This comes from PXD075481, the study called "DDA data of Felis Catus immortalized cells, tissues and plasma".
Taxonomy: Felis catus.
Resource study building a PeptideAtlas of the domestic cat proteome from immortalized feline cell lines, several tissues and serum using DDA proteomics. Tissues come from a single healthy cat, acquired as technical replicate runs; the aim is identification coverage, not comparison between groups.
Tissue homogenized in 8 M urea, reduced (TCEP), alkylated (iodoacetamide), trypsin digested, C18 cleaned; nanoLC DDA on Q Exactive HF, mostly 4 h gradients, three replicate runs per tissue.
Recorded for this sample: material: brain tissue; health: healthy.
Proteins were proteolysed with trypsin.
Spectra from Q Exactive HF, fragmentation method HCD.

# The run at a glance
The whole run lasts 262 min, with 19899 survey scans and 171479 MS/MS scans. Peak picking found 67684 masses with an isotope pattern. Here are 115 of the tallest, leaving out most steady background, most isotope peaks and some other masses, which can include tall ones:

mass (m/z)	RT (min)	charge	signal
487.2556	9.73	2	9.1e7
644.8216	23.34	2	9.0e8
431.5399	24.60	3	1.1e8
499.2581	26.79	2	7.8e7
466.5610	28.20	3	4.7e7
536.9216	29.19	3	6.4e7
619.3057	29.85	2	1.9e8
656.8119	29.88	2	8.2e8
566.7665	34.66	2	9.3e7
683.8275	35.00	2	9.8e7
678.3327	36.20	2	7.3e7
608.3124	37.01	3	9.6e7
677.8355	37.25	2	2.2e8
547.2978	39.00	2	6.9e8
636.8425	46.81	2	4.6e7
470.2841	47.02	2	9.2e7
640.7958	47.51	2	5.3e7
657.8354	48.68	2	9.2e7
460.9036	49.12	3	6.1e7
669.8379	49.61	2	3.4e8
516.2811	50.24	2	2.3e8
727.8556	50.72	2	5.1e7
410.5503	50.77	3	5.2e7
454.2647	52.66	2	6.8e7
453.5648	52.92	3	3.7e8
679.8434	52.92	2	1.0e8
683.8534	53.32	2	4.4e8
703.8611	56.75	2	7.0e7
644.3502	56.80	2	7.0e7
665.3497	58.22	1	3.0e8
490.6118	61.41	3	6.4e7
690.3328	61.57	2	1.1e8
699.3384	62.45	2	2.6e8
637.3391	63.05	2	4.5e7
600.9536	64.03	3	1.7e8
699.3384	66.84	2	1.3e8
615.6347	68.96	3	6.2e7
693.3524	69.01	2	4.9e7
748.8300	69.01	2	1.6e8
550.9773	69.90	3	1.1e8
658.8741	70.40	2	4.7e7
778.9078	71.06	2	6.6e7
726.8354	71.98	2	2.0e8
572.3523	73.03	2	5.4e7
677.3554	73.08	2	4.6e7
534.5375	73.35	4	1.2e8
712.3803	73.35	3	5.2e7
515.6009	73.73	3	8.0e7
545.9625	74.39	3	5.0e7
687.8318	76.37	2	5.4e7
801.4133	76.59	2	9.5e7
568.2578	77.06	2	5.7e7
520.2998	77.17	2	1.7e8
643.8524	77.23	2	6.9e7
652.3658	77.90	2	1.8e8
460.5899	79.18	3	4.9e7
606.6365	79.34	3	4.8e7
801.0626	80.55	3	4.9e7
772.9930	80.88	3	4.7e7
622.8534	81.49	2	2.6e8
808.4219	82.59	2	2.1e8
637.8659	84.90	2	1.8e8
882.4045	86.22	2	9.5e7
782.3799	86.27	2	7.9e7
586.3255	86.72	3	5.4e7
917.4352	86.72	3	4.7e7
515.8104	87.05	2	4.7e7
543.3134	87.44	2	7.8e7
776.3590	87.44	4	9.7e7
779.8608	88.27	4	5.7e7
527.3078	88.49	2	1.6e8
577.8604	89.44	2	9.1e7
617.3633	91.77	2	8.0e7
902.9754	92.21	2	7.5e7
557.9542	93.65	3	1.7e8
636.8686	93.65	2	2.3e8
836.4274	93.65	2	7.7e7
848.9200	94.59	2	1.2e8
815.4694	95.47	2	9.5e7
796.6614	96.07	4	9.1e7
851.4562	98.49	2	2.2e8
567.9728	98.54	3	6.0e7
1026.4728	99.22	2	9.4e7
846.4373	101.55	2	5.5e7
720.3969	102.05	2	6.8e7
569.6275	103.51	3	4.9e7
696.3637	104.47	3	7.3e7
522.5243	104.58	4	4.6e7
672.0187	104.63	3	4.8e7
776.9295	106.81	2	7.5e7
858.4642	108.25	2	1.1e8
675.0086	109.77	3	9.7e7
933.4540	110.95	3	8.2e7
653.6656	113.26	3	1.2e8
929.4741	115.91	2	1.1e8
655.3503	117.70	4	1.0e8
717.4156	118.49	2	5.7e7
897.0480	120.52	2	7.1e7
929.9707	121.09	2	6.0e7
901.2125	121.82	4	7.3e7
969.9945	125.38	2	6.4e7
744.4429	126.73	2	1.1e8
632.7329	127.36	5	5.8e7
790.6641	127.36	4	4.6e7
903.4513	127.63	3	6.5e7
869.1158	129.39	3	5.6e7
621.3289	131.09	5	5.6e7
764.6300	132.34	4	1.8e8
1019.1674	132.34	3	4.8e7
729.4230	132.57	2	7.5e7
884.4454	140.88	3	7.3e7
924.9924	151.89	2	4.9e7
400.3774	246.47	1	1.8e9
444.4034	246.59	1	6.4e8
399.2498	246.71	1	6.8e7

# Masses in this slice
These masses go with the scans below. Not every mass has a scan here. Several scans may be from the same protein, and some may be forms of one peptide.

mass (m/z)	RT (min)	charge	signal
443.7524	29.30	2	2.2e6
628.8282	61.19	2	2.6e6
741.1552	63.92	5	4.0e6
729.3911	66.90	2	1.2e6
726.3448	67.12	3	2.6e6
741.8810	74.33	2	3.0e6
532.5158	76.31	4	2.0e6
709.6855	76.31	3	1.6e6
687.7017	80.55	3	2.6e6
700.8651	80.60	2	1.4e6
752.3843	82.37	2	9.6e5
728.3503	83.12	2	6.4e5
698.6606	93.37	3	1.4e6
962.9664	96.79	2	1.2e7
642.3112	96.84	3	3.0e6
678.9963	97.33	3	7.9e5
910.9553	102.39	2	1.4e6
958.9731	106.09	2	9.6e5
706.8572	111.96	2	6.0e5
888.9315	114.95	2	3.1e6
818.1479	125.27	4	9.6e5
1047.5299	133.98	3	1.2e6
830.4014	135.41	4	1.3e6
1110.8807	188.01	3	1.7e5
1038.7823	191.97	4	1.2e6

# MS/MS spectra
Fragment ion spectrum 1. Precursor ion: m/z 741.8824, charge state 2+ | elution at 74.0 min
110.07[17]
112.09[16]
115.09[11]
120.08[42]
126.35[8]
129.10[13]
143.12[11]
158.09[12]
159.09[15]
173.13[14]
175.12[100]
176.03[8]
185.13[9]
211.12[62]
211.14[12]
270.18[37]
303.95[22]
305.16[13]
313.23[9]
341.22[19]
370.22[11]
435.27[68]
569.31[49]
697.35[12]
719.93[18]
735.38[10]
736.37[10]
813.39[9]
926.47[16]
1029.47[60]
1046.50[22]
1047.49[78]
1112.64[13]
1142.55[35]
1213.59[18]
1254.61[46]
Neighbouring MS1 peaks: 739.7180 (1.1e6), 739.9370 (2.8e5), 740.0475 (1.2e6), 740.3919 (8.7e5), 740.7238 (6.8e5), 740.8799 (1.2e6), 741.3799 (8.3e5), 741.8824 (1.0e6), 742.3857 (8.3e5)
Ranking:
#1 GVIALCIEDGSIHR	99%
Protein: Succinate dehydrogenase [ubiquinone] flavoprotein subunit, mitochondrial (SDHA, A0ABI7VTC6)
What each peak is: 110.07 -> H immonium | 112.09 -> R-NH3 immonium | 129.10 -> a2 | 158.09 -> y1-NH3 | 175.12 -> y1 | 185.13 -> internal-IA | 270.18 -> b3 | 341.22 -> b4 | 569.31 -> y5 | 813.39 -> y7 | 926.47 -> y8 | 1029.47 -> y9 | 1142.55 -> y10 | 1213.59 -> y11

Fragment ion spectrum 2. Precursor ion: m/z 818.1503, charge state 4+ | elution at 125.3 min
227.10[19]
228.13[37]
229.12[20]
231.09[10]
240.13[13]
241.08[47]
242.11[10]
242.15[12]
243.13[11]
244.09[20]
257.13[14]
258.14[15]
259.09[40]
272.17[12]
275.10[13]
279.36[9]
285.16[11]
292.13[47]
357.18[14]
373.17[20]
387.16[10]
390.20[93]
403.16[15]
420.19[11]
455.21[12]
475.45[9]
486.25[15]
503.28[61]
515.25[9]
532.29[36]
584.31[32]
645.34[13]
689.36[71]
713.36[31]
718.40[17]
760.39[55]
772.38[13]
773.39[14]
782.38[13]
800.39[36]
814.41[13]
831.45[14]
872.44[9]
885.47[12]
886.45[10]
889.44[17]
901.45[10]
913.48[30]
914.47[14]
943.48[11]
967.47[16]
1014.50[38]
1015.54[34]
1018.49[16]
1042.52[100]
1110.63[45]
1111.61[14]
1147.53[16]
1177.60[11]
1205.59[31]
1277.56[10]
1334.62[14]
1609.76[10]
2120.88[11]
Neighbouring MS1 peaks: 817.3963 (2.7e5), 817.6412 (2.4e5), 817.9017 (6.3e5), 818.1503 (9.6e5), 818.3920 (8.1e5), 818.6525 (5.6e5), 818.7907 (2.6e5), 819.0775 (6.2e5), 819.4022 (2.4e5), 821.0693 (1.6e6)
Ranking:
#1 GQRLEESLEYQQFVANVEEEEAWINEK via the M+2 peak	50%
#2 GQRLEESLEYQ[Deamidated]QFVANVEEEEAWINEK via the M+1 peak	40%
#3 GQRLEESLEYQQFVAN[Deamidated]VEEEEAWINEK via the M+1 peak	5%
Protein: Spectrin alpha, non-erythrocytic 1 (SPTAN1, A0ABI8AFI9)
What each peak is for the leading candidate: 228.13 -> internal-IN | 229.12 -> internal-VE | 231.09 -> internal-EE-CO | 241.08 -> internal-EE-H2O | 243.13 -> internal-LE | 244.09 -> internal-NE | 257.13 -> internal-QQ | 258.14 -> y2-H2O | 259.09 -> internal-EE | 285.16 -> internal-VAN | 292.13 -> internal-YQ | 357.18 -> b6(2+) | 373.17 -> y3-NH3 | 387.16 -> internal-EAW | 390.20 -> y3 | 420.19 -> internal-YQQ | 486.25 -> y4-NH3 | 503.28 -> y4 | 584.31 -> b5 | 689.36 -> y5 | 713.36 -> b6 | 760.39 -> y6 | 782.38 -> b7-H2O | 800.39 -> b7 | 889.44 -> y7 | 913.48 -> b8 | 1018.49 -> y8 | 1042.52 -> b9 | 1147.53 -> y9 | 1205.59 -> b10

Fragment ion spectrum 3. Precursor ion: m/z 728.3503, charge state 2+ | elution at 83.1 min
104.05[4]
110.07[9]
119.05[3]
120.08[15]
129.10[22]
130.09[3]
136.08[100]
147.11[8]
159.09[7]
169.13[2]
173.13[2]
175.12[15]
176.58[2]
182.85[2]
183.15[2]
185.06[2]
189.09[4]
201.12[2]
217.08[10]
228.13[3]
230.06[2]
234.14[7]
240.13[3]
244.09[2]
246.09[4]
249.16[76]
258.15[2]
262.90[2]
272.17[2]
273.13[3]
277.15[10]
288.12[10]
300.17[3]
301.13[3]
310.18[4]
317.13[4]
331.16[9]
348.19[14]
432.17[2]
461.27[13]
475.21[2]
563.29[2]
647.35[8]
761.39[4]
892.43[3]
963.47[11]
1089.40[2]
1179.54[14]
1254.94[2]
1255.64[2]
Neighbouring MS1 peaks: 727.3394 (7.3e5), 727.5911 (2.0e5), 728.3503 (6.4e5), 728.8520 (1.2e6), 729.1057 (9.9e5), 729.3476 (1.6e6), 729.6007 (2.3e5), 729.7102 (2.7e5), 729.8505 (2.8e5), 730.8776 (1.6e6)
Ranking:
#1 YISEAMNWLNSK	99%
Protein: Heat shock protein family A (Hsp70) member 4 like (HSPA4L, A0ABI7XGG8)
What each peak is: 104.05 -> M immonium | 129.10 -> y1-H2O | 130.09 -> y1-NH3 | 136.08 -> Y immonium | 147.11 -> y1 | 159.09 -> W immonium | 173.13 -> internal-IS-CO | 189.09 -> internal-SE-CO | 201.12 -> internal-IS | 217.08 -> internal-SE | 228.13 -> internal-LN | 234.14 -> y2 | 246.09 -> internal-MN | 249.16 -> a2 | 272.17 -> internal-WL-CO | 273.13 -> internal-NW-CO | 277.15 -> b2 | 288.12 -> internal-SEA | 300.17 -> internal-WL | 301.13 -> internal-NW | 317.13 -> internal-AMN | 331.16 -> y3-NH3 | 348.19 -> y3 | 432.17 -> internal-MNW | 461.27 -> y4 | 647.35 -> y5 | 761.39 -> y6 | 892.43 -> y7 | 963.47 -> y8 | 1179.54 -> y10

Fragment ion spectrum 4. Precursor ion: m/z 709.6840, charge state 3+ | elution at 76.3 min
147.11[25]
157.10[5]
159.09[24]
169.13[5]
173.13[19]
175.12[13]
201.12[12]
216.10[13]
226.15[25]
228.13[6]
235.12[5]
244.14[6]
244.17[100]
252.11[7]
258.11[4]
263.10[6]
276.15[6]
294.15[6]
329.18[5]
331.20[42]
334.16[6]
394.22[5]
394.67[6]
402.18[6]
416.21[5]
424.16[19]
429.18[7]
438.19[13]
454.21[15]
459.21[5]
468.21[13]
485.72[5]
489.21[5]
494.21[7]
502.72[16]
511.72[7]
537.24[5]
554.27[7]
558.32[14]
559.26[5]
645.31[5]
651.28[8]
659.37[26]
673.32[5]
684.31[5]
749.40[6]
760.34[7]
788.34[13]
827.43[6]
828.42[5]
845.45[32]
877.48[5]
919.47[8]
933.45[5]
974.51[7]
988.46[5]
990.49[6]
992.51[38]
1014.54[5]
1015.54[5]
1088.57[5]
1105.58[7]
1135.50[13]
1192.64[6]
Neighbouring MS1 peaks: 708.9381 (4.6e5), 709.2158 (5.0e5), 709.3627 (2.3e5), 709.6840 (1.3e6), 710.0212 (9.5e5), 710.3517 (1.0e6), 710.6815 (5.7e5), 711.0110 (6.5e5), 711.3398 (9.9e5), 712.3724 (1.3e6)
Ranking:
#1 FN[Deamidated]GGGHINHSIFWTNLSPK	98%
Protein: Superoxide dismutase (SOD2, A0ABI7Z3P6)
What each peak is: 147.11 -> y1 | 157.10 -> y3-H2O(2+) | 159.09 -> W immonium | 173.13 -> internal-SI-CO | 201.12 -> internal-SI | 216.10 -> internal-TN | 226.15 -> y2-H2O | 228.13 -> internal-IN | 244.17 -> y2 | 252.11 -> internal-NH | 263.10 -> b2 | 329.18 -> internal-TNL | 331.20 -> y3 | 334.16 -> internal-FW | 402.18 -> internal-WTN | 416.21 -> internal-TNLS | 459.21 -> b9-H2O(2+) | 468.21 -> b9(2+) | 502.72 -> b10-H2O(2+) | 511.72 -> b10(2+) | 558.32 -> y5 | 559.26 -> b11-H2O(2+) | 659.37 -> y6 | 684.31 -> b7 | 827.43 -> y7-H2O | 828.42 -> y7-NH3 | 845.45 -> y7 | 933.45 -> b17-H2O(2+) | 974.51 -> y8-H2O | 990.49 -> y18(2+) | 992.51 -> y8 | 1088.57 -> y9-NH3 | 1192.64 -> y10

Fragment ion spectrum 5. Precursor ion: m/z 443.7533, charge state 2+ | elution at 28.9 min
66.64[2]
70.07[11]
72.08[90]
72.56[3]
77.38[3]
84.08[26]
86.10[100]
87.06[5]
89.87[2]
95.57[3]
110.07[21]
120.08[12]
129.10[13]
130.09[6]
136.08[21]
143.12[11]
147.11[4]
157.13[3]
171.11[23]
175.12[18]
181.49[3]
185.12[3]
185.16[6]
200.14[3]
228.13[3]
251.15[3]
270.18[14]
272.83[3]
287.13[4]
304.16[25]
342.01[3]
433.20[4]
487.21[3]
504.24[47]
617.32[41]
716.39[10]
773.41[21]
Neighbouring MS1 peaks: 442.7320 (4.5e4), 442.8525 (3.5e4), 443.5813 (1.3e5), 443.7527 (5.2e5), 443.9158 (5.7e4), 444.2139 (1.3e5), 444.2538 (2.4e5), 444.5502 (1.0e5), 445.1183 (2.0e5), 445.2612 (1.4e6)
Ranking:
#1 LGVLAEER	99%
Protein: Spectrin alpha, non-erythrocytic 1 (SPTAN1, A0ABI8AFI9)
What each peak is: 72.08 -> V immonium | 86.10 -> L/I immonium | 143.12 -> a2 | 171.11 -> b2 | 175.12 -> y1 | 270.18 -> b3 | 287.13 -> y2-NH3 | 304.16 -> y2 | 433.20 -> y3 | 487.21 -> y4-NH3 | 504.24 -> y4 | 617.32 -> y5 | 716.39 -> y6 | 773.41 -> y7

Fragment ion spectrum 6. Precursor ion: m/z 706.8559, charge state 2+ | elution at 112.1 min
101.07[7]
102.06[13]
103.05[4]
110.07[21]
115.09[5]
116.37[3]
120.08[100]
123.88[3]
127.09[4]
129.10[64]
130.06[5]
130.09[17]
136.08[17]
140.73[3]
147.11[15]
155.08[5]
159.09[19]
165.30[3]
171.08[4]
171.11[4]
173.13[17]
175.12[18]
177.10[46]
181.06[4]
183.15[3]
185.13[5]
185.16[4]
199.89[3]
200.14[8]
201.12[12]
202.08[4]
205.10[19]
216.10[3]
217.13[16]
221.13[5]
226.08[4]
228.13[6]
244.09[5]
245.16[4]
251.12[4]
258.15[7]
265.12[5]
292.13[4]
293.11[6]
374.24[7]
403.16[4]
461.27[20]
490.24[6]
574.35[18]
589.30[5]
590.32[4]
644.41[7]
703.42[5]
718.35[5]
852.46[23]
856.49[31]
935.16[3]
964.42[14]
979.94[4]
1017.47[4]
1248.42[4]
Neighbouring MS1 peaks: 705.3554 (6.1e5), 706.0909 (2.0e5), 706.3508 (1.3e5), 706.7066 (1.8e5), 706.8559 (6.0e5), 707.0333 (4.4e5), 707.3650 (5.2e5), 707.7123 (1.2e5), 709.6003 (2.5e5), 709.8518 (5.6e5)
Ranking:
#1 GFENLFMLSGGLK	75%
Protein: Rhodanese domain-containing protein (CEP41, A0ABI7WMW1), if the peptide is right
What each peak is: 102.06 -> E immonium | 120.08 -> F immonium | 129.10 -> y1-H2O | 130.09 -> y1-NH3 | 147.11 -> y1 | 177.10 -> a2 | 202.08 -> internal-SGG | 205.10 -> b2 | 228.13 -> internal-GGL | 258.15 -> internal-LSG | 374.24 -> y4 | 461.27 -> y5 | 574.35 -> y6 | 852.46 -> y8

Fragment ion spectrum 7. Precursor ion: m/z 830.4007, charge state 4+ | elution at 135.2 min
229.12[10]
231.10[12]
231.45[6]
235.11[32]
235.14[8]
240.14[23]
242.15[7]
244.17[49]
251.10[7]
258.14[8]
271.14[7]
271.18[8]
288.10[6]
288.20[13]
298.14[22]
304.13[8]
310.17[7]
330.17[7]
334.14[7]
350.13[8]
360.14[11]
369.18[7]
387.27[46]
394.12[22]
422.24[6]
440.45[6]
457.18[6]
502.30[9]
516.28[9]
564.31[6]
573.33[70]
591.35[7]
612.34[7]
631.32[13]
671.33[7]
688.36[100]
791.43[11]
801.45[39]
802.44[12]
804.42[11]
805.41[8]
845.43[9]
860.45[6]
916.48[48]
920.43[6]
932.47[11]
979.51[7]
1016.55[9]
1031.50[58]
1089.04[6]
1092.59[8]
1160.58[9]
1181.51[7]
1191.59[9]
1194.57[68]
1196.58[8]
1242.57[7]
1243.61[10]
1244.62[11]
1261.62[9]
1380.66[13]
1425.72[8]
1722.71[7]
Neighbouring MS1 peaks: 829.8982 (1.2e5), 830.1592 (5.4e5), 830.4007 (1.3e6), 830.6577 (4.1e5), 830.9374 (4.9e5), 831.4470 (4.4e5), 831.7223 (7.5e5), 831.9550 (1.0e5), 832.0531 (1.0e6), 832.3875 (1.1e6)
Ranking:
#1 TEEKPIFSLDTVASAESMSVYDDIDADVLR via the M+2 peak	99%
Protein: ATP synthase subunit gamma (ATP5F1C, A0ABI7YGW2)
What each peak is: 229.12 -> internal-LD | 231.10 -> b2 | 235.11 -> internal-FS | 240.14 -> internal-EK-H2O | 258.14 -> internal-EK | 271.18 -> y2-NH3 | 288.20 -> y2 | 360.14 -> b3 | 387.27 -> y3 | 394.12 -> internal-YDD | 502.30 -> y4 | 573.33 -> y5 | 631.32 -> b11(2+) | 671.33 -> y6-NH3 | 688.36 -> y6 | 801.45 -> y7 | 845.43 -> b7 | 916.48 -> y8 | 932.47 -> b8 | 1031.50 -> y9 | 1160.58 -> b10 | 1194.57 -> y10 | 1243.61 -> b11-H2O | 1244.62 -> b11-NH3 | 1261.62 -> b11 | 1380.66 -> y12

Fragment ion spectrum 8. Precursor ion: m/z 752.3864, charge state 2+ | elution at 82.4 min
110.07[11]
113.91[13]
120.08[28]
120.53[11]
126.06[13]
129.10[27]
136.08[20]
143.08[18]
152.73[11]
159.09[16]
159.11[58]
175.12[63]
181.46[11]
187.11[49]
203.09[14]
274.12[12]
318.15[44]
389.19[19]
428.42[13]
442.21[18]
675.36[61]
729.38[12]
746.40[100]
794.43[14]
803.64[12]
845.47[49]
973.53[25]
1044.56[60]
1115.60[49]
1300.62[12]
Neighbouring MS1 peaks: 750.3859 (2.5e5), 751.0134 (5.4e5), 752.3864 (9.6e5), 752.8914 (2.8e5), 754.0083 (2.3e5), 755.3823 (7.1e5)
Ranking:
#1 SVMAAAQVAGLNCLR	99%
Protein: Heat shock protein family A (Hsp70) member 4 like (HSPA4L, A0ABI7XGG8)
What each peak is: 143.08 -> internal-AA | 159.11 -> a2 | 175.12 -> y1 | 187.11 -> b2 | 203.09 -> internal-MA | 274.12 -> internal-MAA | 318.15 -> b3 | 389.19 -> b4 | 442.21 -> b5-H2O | 675.36 -> y6 | 729.38 -> y7-NH3 | 746.40 -> y7 | 845.47 -> y8 | 973.53 -> y9 | 1044.56 -> y10 | 1115.60 -> y11

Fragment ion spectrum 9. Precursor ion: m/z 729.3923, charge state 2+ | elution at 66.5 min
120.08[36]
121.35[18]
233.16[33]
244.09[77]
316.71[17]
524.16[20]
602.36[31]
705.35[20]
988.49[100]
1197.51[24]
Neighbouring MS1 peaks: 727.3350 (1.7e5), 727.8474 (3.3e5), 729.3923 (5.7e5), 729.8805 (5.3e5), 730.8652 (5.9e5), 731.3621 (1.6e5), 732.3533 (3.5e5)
Ranking:
#1 ENLLEEQGSIAVR	90%
Protein: Spectrin alpha, non-erythrocytic 1 (SPTAN1, A0ABI8AFI9)
What each peak is: 244.09 -> b2 | 602.36 -> y6 | 988.49 -> y9

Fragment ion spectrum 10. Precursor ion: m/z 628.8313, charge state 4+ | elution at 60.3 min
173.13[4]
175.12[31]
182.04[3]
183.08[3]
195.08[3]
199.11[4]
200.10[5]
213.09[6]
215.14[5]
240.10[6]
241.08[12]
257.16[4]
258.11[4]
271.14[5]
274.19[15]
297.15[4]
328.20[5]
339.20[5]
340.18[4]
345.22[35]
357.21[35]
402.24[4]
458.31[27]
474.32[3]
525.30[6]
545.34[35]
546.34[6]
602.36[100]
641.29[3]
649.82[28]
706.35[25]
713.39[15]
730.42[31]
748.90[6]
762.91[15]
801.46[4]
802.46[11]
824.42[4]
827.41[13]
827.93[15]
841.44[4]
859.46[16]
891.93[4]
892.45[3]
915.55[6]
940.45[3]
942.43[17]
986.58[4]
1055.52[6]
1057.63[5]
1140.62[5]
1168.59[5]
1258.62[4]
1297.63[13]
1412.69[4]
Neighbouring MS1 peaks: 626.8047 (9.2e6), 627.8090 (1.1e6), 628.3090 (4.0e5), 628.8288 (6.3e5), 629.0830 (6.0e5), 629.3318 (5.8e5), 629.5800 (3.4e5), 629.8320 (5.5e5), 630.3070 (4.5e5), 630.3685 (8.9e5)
Ranking:
#1 KLDPAQSASREN[Deamidated]LLEEQGSIAVR	75%
#2 KLDPAQ[Deamidated]SASRENLLEEQGSIAVR	20%
Protein: Spectrin alpha, non-erythrocytic 1 (SPTAN1, A0ABI8AFI9)
What each peak is for the leading candidate: 175.12 -> y1 | 200.10 -> internal-AQ | 213.09 -> internal-DP | 240.10 -> internal-EQ-H2O | 257.16 -> y2-NH3 | 258.11 -> internal-EQ | 274.19 -> y2 | 297.15 -> internal-PAQ | 328.20 -> y3-NH3 | 339.20 -> b3-H2O | 340.18 -> b3-NH3 | 345.22 -> y3 | 357.21 -> b3 | 458.31 -> y4 | 525.30 -> b5 | 545.34 -> y5 | 602.36 -> y6 | 649.82 -> b12(2+) | 706.35 -> b13(2+) | 713.39 -> y7-NH3 | 730.42 -> y7 | 762.91 -> b14(2+) | 827.41 -> b15(2+) | 841.44 -> y8-H2O | 859.46 -> y8 | 891.93 -> b16(2+)

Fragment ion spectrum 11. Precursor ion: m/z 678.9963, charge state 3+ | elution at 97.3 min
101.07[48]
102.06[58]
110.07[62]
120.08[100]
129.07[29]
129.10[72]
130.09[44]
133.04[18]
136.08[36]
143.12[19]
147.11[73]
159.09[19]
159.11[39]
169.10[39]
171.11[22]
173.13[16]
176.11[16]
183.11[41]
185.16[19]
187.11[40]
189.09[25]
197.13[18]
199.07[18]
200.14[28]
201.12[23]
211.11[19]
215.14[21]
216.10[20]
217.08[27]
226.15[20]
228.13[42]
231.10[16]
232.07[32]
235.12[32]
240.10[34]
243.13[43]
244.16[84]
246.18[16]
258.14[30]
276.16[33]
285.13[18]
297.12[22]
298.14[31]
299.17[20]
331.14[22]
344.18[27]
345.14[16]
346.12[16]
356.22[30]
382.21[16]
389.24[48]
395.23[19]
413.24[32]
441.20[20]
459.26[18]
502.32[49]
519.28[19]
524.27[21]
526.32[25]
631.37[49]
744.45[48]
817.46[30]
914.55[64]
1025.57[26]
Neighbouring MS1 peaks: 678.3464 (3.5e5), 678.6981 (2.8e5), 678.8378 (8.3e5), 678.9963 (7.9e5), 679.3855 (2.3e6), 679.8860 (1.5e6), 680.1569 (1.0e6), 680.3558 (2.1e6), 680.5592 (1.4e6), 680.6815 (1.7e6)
Ranking:
#1 IPHFGYC[Carbamidomethyl]DEVDLTELVK	60%
Protein: Dihydrolipoamide acetyltransferase component of pyruvate dehydrogenase complex (DBT, A0ABI7YYP4), if the peptide is right
What each peak is: 102.06 -> E immonium | 110.07 -> H immonium | 120.08 -> F immonium | 129.10 -> y1-H2O | 130.09 -> y1-NH3 | 133.04 -> C(cam) immonium | 136.08 -> Y immonium | 147.11 -> y1 | 246.18 -> y2 | 817.46 -> y7
Probable second peptide in the scan: VSEQGLIEILEK, charge 2, m/z 679.38; its peaks: 187.11 -> b2 | 276.16 -> y2 | 389.24 -> y3 | 502.32 -> y4 | 631.37 -> y5 | 744.45 -> y6 | 914.55 -> y8

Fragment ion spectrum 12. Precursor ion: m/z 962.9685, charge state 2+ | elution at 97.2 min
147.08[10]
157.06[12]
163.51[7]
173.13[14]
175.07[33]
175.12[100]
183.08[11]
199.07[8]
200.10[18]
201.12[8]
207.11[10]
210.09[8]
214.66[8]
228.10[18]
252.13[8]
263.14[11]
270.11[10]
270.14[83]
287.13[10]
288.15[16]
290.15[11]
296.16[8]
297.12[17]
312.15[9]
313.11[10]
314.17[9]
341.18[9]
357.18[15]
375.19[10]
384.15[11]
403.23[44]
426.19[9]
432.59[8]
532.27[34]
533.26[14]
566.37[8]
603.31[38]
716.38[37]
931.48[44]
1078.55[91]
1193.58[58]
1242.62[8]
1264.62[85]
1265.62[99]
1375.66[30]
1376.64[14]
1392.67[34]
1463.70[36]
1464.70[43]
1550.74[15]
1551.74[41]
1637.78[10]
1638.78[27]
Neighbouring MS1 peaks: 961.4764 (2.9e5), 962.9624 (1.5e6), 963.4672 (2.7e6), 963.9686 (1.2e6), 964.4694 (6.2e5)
Ranking:
#1 SSLSSAQADFSQLAELDR	99%
Protein: Spectrin alpha, non-erythrocytic 1 (SPTAN1, A0ABI8AFI9)
What each peak is: 147.08 -> a2 | 157.06 -> b2-H2O | 173.13 -> internal-SL-CO | 175.07 -> b2 | 175.12 -> y1 | 200.10 -> internal-AQ | 201.12 -> internal-SL | 270.14 -> b3-H2O | 287.13 -> internal-SAQ | 288.15 -> b3 | 290.15 -> y2 | 296.16 -> internal-LAE-H2O | 314.17 -> internal-LAE | 357.18 -> b4-H2O | 375.19 -> b4 | 403.23 -> y3 | 532.27 -> y4 | 533.26 -> b6 | 603.31 -> y5 | 716.38 -> y6 | 931.48 -> y8 | 1078.55 -> y9 | 1193.58 -> y10 | 1264.62 -> y11 | 1265.62 -> y11 isotope | 1375.66 -> b14-H2O | 1376.64 -> b14-NH3 | 1392.67 -> y12 | 1463.70 -> y13 | 1464.70 -> y13 isotope | 1550.74 -> y14 | 1637.78 -> y15

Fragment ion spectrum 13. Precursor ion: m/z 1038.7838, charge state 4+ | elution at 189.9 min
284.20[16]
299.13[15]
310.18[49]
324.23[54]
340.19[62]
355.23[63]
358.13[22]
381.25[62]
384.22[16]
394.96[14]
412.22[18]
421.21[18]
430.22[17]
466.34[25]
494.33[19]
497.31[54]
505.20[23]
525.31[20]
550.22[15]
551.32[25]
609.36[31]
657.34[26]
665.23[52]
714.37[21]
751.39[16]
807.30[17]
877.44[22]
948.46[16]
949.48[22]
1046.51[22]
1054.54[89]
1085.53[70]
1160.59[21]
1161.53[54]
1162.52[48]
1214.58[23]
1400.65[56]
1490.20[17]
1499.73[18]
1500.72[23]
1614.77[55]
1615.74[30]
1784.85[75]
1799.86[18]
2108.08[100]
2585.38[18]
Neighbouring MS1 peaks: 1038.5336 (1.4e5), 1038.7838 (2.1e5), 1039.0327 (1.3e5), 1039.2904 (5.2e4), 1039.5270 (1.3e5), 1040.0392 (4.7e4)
Ranking:
#1 LQIAAC[Carbamidomethyl]FNQDPLEGTTGLIPLLGIDVWEHAYYLQYK via the M+2 peak	98%
Protein: Superoxide dismutase (SOD2, A0ABI7Z3P6)
What each peak is: 284.20 -> internal-GLI | 310.18 -> y2 | 324.23 -> internal-LIP | 340.19 -> internal-PLE | 355.23 -> b3 | 358.13 -> internal-NQD | 381.25 -> internal-GLIP | 421.21 -> y3-NH3 | 494.33 -> internal-PLLGI | 497.31 -> b5 | 551.32 -> y4 | 609.36 -> internal-PLLGID | 657.34 -> b6 | 714.37 -> y5 | 877.44 -> y6 | 949.48 -> y15(2+) | 1046.51 -> b9 | 1054.54 -> y17(2+) | 1085.53 -> y8 | 1161.53 -> b10 | 1214.58 -> y9 | 1400.65 -> y10 | 1499.73 -> y11 | 1500.72 -> b13 | 1614.77 -> y12 | 1784.85 -> y14 | 1799.86 -> b17-NH3 | 2108.08 -> y17

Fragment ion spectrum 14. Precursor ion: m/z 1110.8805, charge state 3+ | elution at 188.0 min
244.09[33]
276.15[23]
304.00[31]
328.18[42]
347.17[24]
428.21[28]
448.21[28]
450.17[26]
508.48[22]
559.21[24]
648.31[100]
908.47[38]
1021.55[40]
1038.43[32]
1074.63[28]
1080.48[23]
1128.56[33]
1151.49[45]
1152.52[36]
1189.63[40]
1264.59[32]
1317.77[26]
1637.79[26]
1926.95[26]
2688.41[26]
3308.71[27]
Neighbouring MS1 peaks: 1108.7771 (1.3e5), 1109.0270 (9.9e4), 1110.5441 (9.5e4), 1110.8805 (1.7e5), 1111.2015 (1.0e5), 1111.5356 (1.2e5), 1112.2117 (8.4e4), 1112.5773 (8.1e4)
Ranking:
#1 KEGDSEFMNIIANEIGSEETLLFLTVGDEK via the M+2 peak	80%
#2 KEGDSEFMNIIAN[Deamidated]EIGSEETLLFLTVGDEK via the M+1 peak	10%
Protein: Prostaglandin E synthase 3 like (GFM2, A0ABI7WPD0)
What each peak is for the leading candidate: 276.15 -> y2 | 428.21 -> internal-IANE | 448.21 -> y4 | 648.31 -> y6 | 908.47 -> y8 | 1021.55 -> y9 | 1038.43 -> b9 | 1151.49 -> b10 | 1264.59 -> b11

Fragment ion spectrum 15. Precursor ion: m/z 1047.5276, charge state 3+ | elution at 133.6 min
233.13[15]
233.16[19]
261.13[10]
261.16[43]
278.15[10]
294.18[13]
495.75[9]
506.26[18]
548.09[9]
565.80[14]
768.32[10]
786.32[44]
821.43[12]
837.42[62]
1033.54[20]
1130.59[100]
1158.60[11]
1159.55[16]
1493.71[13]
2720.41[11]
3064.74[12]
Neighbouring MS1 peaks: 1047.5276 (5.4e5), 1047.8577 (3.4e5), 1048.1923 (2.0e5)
Ranking:
#1 LFLPTQSQEDPYLSIYNPPVPDFTVMK via the M+1 peak	50%
#2 LFLPTQSQEDPYLSIYN[Deamidated]PPVPDFTVMK	10%
Protein: Mannose-6-phosphate isomerase (MPI, A0ABI8A0S1), if the peptide is right
What each peak is for the leading candidate: 233.16 -> a2 | 261.13 -> y2-NH3 | 261.16 -> b2 | 278.15 -> y2 | 294.18 -> internal-PPV | 506.26 -> internal-PPVPD | 565.80 -> y10(2+) | 837.42 -> y7 | 1033.54 -> y9 | 1130.59 -> y10

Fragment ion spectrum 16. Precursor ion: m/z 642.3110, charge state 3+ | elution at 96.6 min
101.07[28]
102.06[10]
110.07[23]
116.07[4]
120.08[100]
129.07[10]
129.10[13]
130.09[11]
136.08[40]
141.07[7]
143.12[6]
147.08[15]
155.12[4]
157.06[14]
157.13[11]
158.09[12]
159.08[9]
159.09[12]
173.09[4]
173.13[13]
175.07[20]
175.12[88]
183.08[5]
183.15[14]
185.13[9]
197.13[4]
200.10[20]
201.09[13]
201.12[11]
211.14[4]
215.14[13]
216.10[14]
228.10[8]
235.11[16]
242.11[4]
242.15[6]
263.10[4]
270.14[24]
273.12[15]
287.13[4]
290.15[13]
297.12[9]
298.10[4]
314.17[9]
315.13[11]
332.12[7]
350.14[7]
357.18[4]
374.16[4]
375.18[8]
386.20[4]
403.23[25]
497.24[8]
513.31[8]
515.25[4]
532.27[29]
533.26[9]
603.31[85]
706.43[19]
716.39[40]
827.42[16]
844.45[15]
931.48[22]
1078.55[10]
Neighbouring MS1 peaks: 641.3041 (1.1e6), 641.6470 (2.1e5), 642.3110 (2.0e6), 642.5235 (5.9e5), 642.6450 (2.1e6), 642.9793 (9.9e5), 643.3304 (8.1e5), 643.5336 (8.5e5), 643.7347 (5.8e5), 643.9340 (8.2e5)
Same neutral mass as scan 12, in a different charge state. The peaks in common include scan 12's y1, y2, y3, y4, y5, y6, y8 and y9.
Ranking:
#1 SSLSSAQADFSQLAELDR	99%
Protein: Spectrin alpha, non-erythrocytic 1 (SPTAN1, A0ABI8AFI9)
What each peak is: 101.07 -> Q immonium | 102.06 -> E immonium | 120.08 -> F immonium | 141.07 -> internal-SA-H2O | 147.08 -> a2 | 157.06 -> b2-H2O | 157.13 -> internal-LA-CO | 158.09 -> y1-NH3 | 159.08 -> internal-SA | 173.09 -> internal-AE-CO | 173.13 -> internal-SL-CO | 175.07 -> b2 | 175.12 -> y1 | 183.08 -> internal-AE-H2O | 185.13 -> internal-LA | 200.10 -> internal-AQ | 201.09 -> internal-AE | 201.12 -> internal-SL | 216.10 -> internal-SQ | 235.11 -> internal-FS | 242.15 -> internal-QL | 263.10 -> internal-DF | 270.14 -> b3-H2O | 273.12 -> y2-NH3 | 287.13 -> internal-SAQ | 290.15 -> y2 | 314.17 -> internal-LAE | 315.13 -> internal-QAD | 332.12 -> internal-DFS-H2O | 350.14 -> internal-DFS | 357.18 -> b4-H2O | 374.16 -> internal-SSAQ | 375.18 -> b4 | 386.20 -> y3-NH3 | 403.23 -> y3 | 515.25 -> b6-H2O | 532.27 -> y4 | 533.26 -> b6 | 603.31 -> y5 | 716.39 -> y6 | 827.42 -> y7-NH3 | 844.45 -> y7 | 931.48 -> y8 | 1078.55 -> y9

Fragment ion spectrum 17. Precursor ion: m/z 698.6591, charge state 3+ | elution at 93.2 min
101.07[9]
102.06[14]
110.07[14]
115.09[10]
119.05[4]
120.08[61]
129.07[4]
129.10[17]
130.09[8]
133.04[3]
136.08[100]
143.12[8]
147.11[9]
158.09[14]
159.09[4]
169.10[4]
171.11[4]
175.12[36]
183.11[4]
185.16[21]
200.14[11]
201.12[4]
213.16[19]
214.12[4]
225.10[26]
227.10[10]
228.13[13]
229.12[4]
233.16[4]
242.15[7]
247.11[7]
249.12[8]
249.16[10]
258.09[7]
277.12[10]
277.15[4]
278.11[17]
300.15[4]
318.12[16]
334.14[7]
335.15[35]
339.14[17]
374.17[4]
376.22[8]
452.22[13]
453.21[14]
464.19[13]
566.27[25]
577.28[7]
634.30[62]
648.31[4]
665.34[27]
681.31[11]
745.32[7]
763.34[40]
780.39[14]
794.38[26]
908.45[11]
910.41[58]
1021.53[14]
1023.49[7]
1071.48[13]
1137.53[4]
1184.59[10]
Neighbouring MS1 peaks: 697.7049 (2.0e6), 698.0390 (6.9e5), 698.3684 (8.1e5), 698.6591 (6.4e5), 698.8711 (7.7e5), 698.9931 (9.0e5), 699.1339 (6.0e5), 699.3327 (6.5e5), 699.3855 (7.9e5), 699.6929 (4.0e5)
Ranking:
#1 SHNLNVEYNIFEGLEC[Carbamidomethyl]R	99%
Protein: Dihydropyrimidinase like 4 (DPYSL4, A0ABI7X607)
What each peak is: 102.06 -> E immonium | 110.07 -> H immonium | 120.08 -> F immonium | 133.04 -> C(cam) immonium | 136.08 -> Y immonium | 143.12 -> internal-GL-CO | 158.09 -> y1-NH3 | 171.11 -> internal-GL | 175.12 -> y1 | 200.14 -> internal-NL-CO | 201.12 -> internal-VE-CO | 214.12 -> internal-NV | 225.10 -> b2 | 228.13 -> internal-NL | 229.12 -> internal-VE | 249.12 -> internal-FE-CO | 277.12 -> internal-FE | 278.11 -> internal-YN | 300.15 -> internal-EGL | 318.12 -> y2-NH3 | 334.14 -> internal-FEG | 335.15 -> y2 | 339.14 -> b3 | 452.22 -> b4 | 464.19 -> y3 | 566.27 -> b5 | 577.28 -> y4 | 634.30 -> y5 | 648.31 -> b6-NH3 | 665.34 -> b6 | 745.32 -> y6-H2O | 763.34 -> y6 | 794.38 -> b7 | 910.41 -> y7 | 1023.49 -> y8 | 1071.48 -> b9 | 1137.53 -> y9

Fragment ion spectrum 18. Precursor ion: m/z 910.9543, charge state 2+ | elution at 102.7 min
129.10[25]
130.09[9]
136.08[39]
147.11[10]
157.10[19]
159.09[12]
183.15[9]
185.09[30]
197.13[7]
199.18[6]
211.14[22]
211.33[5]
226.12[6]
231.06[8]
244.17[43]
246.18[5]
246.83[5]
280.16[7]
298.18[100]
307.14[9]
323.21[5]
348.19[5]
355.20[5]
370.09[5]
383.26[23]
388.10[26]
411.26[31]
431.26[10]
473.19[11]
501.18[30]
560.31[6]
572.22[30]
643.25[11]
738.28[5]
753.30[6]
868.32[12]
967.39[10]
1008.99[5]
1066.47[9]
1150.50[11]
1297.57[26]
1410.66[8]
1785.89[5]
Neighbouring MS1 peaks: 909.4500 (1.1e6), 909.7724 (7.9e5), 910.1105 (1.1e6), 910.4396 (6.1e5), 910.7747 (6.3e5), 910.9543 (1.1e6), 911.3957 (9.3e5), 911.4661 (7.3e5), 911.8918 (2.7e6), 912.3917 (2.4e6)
Ranking:
#1 SPLIIFSDC[Carbamidomethyl]DLENAVK	99%
Protein: Aldehyde dehydrogenase domain-containing protein (ALDH9A1, A0ABI7W1M2)
What each peak is: 129.10 -> y1-H2O | 130.09 -> y1-NH3 | 147.11 -> y1 | 157.10 -> a2 | 183.15 -> internal-PL-CO | 185.09 -> b2 | 211.14 -> internal-PL | 246.18 -> y2 | 280.16 -> b3-H2O | 298.18 -> b3 | 383.26 -> a4 | 411.26 -> b4 | 431.26 -> y4 | 1150.50 -> y10 | 1297.57 -> y11 | 1410.66 -> y12

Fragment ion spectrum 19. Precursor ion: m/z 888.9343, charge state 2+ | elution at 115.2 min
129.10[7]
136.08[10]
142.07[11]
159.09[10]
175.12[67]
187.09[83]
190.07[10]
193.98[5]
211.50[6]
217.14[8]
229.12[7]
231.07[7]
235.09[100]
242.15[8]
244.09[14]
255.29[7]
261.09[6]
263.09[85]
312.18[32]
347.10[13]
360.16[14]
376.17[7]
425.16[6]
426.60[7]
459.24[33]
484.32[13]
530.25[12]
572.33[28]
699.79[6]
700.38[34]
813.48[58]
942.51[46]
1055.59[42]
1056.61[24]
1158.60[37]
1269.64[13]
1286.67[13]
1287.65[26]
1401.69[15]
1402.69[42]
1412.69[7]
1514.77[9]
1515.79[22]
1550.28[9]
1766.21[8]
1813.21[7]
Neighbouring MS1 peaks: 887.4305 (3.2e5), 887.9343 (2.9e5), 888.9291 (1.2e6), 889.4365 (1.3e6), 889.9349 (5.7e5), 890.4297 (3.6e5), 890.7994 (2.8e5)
Ranking:
#1 MMLDQCLELQLFHR	99%
Protein: Spectrin alpha, non-erythrocytic 1 (SPTAN1, A0ABI8AFI9)
What each peak is: 175.12 -> y1 | 229.12 -> internal-LD | 235.09 -> a2 | 242.15 -> internal-LQ | 244.09 -> internal-DQ | 263.09 -> b2 | 312.18 -> y2 | 347.10 -> internal-DQC | 360.16 -> internal-MLD | 376.17 -> b3 | 459.24 -> y3 | 572.33 -> y4 | 700.38 -> y5 | 813.48 -> y6 | 942.51 -> y7 | 1055.59 -> y8 | 1158.60 -> y9 | 1269.64 -> y10-NH3 | 1286.67 -> y10 | 1401.69 -> y11 | 1514.77 -> y12

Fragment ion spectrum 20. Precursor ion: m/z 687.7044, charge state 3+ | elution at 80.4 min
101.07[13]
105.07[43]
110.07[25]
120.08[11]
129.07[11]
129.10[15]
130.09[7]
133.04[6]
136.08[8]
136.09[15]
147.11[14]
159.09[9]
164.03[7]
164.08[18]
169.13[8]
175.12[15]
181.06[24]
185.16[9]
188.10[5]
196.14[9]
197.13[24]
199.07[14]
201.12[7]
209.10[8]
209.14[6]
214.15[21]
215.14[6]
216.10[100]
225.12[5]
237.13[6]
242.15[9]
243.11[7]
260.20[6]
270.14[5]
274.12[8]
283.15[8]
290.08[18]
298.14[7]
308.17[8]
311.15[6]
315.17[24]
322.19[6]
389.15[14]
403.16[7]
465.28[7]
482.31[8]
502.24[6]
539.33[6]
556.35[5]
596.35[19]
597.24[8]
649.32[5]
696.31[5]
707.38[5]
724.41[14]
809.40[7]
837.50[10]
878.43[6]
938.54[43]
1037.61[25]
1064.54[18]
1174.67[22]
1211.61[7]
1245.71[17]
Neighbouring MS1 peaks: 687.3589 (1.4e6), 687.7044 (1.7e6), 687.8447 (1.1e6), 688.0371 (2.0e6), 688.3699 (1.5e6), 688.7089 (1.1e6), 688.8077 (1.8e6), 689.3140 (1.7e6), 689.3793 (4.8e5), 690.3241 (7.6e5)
Ranking:
#1 SQVIC[Carbamidomethyl]EVAHVTLQGGPPLR	99%
Protein: Ig-like domain-containing protein (SIRPA, A0ABI8ALJ4)
What each peak is: 101.07 -> Q immonium | 110.07 -> H immonium | 133.04 -> C(cam) immonium | 175.12 -> y1 | 188.10 -> a2 | 197.13 -> internal-TL-H2O | 199.07 -> b2-NH3 | 201.12 -> internal-VT | 209.10 -> internal-AH | 209.14 -> internal-HV-CO | 214.15 -> internal-LQ-CO | 215.14 -> internal-TL | 216.10 -> b2 | 237.13 -> internal-HV | 242.15 -> internal-LQ | 243.11 -> internal-QGG | 274.12 -> internal-IC[Carbamidomethyl] | 290.08 -> internal-C[Carbamidomethyl]E | 298.14 -> b3-NH3 | 308.17 -> internal-VAH | 315.17 -> b3 | 389.15 -> internal-C[Carbamidomethyl]EV | 403.16 -> internal-IC[Carbamidomethyl]E | 465.28 -> y4-NH3 | 482.31 -> y4 | 539.33 -> y5 | 596.35 -> y6 | 707.38 -> y7-NH3 | 724.41 -> y7 | 837.50 -> y8 | 938.54 -> y9 | 1037.61 -> y10 | 1174.67 -> y11 | 1245.71 -> y12

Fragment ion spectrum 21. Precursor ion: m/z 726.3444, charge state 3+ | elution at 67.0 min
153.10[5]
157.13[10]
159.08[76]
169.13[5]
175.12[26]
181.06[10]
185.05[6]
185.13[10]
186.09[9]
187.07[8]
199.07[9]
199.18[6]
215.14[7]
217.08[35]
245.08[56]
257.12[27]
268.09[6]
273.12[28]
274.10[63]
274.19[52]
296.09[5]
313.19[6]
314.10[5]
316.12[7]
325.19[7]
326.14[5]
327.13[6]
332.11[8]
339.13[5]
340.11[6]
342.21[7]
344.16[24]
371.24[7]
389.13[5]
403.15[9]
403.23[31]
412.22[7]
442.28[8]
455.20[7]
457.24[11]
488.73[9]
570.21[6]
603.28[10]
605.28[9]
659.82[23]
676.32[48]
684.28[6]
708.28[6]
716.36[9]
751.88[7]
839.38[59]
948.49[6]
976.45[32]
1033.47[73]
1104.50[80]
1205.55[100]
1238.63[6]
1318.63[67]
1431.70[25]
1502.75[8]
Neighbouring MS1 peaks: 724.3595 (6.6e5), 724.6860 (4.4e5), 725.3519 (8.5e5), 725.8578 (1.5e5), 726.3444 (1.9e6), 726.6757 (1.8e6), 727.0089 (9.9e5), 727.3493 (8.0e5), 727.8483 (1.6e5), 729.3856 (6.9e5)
Ranking:
#1 SADESGQALLTAGHYASDEVR	99%
Protein: Spectrin alpha, non-erythrocytic 1 (SPTAN1, A0ABI8AFI9)
What each peak is: 157.13 -> internal-AL-CO | 159.08 -> b2 | 175.12 -> y1 | 185.13 -> internal-AL | 186.09 -> internal-GQ | 187.07 -> internal-AD | 199.07 -> internal-ES-H2O | 215.14 -> internal-LT | 217.08 -> internal-ES | 245.08 -> internal-DE | 257.12 -> internal-GQA | 273.12 -> internal-SGQ | 274.10 -> b3 | 274.19 -> y2 | 313.19 -> internal-QAL | 314.10 -> internal-DES-H2O | 332.11 -> internal-DES | 344.16 -> internal-SGQA | 389.13 -> internal-DESG | 403.15 -> b4 | 403.23 -> y3 | 488.73 -> y8(2+) | 603.28 -> y11(2+) | 605.28 -> y5 | 659.82 -> y12(2+) | 676.32 -> y6 | 716.36 -> y13(2+) | 751.88 -> y14(2+) | 839.38 -> y7 | 976.45 -> y8 | 1033.47 -> y9 | 1104.50 -> y10 | 1205.55 -> y11 | 1318.63 -> y12 | 1431.70 -> y13 | 1502.75 -> y14

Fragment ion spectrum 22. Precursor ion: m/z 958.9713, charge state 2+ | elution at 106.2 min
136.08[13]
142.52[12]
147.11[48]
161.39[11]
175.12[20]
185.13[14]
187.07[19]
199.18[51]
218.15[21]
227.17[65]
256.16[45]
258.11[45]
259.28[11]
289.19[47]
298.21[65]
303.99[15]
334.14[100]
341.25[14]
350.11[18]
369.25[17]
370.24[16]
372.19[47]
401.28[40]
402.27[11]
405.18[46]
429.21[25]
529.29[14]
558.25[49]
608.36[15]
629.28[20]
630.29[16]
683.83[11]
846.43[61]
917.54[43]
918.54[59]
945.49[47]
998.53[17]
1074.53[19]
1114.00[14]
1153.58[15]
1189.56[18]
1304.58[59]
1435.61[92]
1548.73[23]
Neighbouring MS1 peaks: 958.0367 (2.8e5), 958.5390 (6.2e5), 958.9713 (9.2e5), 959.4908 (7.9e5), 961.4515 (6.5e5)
Ranking:
#1 LLAALMDDEVGSGEDLLR	90%
Protein: Talin 2 (TLN2, A0ABI7ZL41)
What each peak is: 175.12 -> y1 | 185.13 -> internal-LA | 187.07 -> internal-GE | 199.18 -> a2 | 227.17 -> b2 | 256.16 -> internal-LAA | 298.21 -> b3 | 341.25 -> a4 | 369.25 -> b4 | 401.28 -> y3 | 846.43 -> y8 | 945.49 -> y9 | 1074.53 -> y10 | 1189.56 -> y11 | 1304.58 -> y12 | 1435.61 -> y13 | 1548.73 -> y14

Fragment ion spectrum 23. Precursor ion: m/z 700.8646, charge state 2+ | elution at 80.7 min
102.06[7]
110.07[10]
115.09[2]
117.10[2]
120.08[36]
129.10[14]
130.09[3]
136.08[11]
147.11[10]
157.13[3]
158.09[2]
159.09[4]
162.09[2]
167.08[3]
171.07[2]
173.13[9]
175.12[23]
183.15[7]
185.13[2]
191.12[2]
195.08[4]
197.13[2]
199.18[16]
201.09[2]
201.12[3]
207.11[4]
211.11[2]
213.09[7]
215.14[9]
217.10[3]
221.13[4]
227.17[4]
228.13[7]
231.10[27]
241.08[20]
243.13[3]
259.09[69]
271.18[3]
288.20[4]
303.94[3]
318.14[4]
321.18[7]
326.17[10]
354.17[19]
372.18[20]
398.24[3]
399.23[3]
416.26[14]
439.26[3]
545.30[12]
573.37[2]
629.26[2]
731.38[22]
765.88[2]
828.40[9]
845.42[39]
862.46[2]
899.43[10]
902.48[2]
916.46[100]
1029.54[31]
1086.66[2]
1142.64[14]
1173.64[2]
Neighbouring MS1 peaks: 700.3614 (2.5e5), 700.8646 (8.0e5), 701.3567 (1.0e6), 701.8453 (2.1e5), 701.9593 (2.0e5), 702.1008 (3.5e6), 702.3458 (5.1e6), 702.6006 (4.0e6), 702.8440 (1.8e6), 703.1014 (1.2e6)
Ranking:
#1 EELIANWEQIR	99%
Protein: Spectrin alpha, non-erythrocytic 1 (SPTAN1, A0ABI8AFI9)
What each peak is: 102.06 -> a1 | 157.13 -> internal-IA-CO | 158.09 -> y1-NH3 | 159.09 -> W immonium | 175.12 -> y1 | 185.13 -> internal-IA | 199.18 -> internal-LI-CO | 215.14 -> internal-EL-CO | 227.17 -> internal-LI | 231.10 -> a2 | 241.08 -> b2-H2O | 243.13 -> internal-EL | 259.09 -> b2 | 271.18 -> y2-NH3 | 288.20 -> y2 | 354.17 -> b3-H2O | 372.18 -> b3 | 399.23 -> y3-NH3 | 416.26 -> y3 | 545.30 -> y4 | 731.38 -> y5 | 828.40 -> y6-NH3 | 845.42 -> y6 | 899.43 -> y7-NH3 | 916.46 -> y7 | 1029.54 -> y8

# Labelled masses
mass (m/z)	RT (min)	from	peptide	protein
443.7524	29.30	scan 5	LGVLAEER	SPTAN1
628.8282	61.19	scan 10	KLDPAQSASREN[Deamidated]LLEEQGSIAVR (site uncertain)	SPTAN1
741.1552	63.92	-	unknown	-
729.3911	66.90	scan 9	ENLLEEQGSIAVR	SPTAN1
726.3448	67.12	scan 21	SADESGQALLTAGHYASDEVR	SPTAN1
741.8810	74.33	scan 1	GVIALCIEDGSIHR	SDHA
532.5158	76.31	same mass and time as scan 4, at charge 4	FN[Deamidated]GGGHINHSIFWTNLSPK	SOD2
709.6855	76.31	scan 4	FN[Deamidated]GGGHINHSIFWTNLSPK	SOD2
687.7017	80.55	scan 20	SQVIC[Carbamidomethyl]EVAHVTLQGGPPLR	SIRPA
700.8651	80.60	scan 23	EELIANWEQIR	SPTAN1
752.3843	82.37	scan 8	SVMAAAQVAGLNCLR	HSPA4L
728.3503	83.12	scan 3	YISEAMNWLNSK	HSPA4L
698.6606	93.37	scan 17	SHNLNVEYNIFEGLEC[Carbamidomethyl]R	DPYSL4
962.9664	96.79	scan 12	SSLSSAQADFSQLAELDR	SPTAN1
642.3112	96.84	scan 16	SSLSSAQADFSQLAELDR	SPTAN1
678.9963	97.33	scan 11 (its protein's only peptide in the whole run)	IPHFGYC[Carbamidomethyl]DEVDLTELVK (uncertain)	DBT, if the peptide is right (rests on one peptide)
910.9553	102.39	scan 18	SPLIIFSDC[Carbamidomethyl]DLENAVK	ALDH9A1
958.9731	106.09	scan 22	LLAALMDDEVGSGEDLLR	TLN2
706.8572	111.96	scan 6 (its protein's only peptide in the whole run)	GFENLFMLSGGLK (uncertain)	CEP41, if the peptide is right (rests on one peptide)
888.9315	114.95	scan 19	MMLDQCLELQLFHR	SPTAN1
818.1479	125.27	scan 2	GQRLEESLEYQQFVANVEEEEAWINEK via the M+2 peak (uncertain)	SPTAN1
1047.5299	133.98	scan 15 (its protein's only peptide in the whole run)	LFLPTQSQEDPYLSIYNPPVPDFTVMK via the M+1 peak (only a guess)	MPI, if the peptide is right (rests on one peptide)
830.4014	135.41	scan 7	TEEKPIFSLDTVASAESMSVYDDIDADVLR via the M+2 peak	ATP5F1C
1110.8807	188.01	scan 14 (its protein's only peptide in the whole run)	KEGDSEFMNIIANEIGSEETLLFLTVGDEK via the M+2 peak (uncertain)	GFM2 (rests on one peptide)
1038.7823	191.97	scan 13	LQIAAC[Carbamidomethyl]FNQDPLEGTTGLIPLLGIDVWEHAYYLQYK via the M+2 peak	SOD2

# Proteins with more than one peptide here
- Scans 2, 5, 9, 10, 12, 16, 19, 21 and 23: 8 peptides of Spectrin alpha, non-erythrocytic 1 (SPTAN1, A0ABI8AFI9). These scans cover residues 337-347, 419-439, 442-449, 1023-1045, 1439-1452, 1868-1894 and 2143-2160 of its 2498 residues.
- Scans 3 and 8: 2 peptides of Heat shock protein family A (Hsp70) member 4 like (HSPA4L, A0ABI7XGG8). These scans cover residues 285-299 and 871-882 of its 970 residues.
- Scans 4 and 13: 2 peptides of Superoxide dismutase (SOD2, A0ABI7Z3P6). These scans cover residues 90-108 and 159-194 of its 230 residues.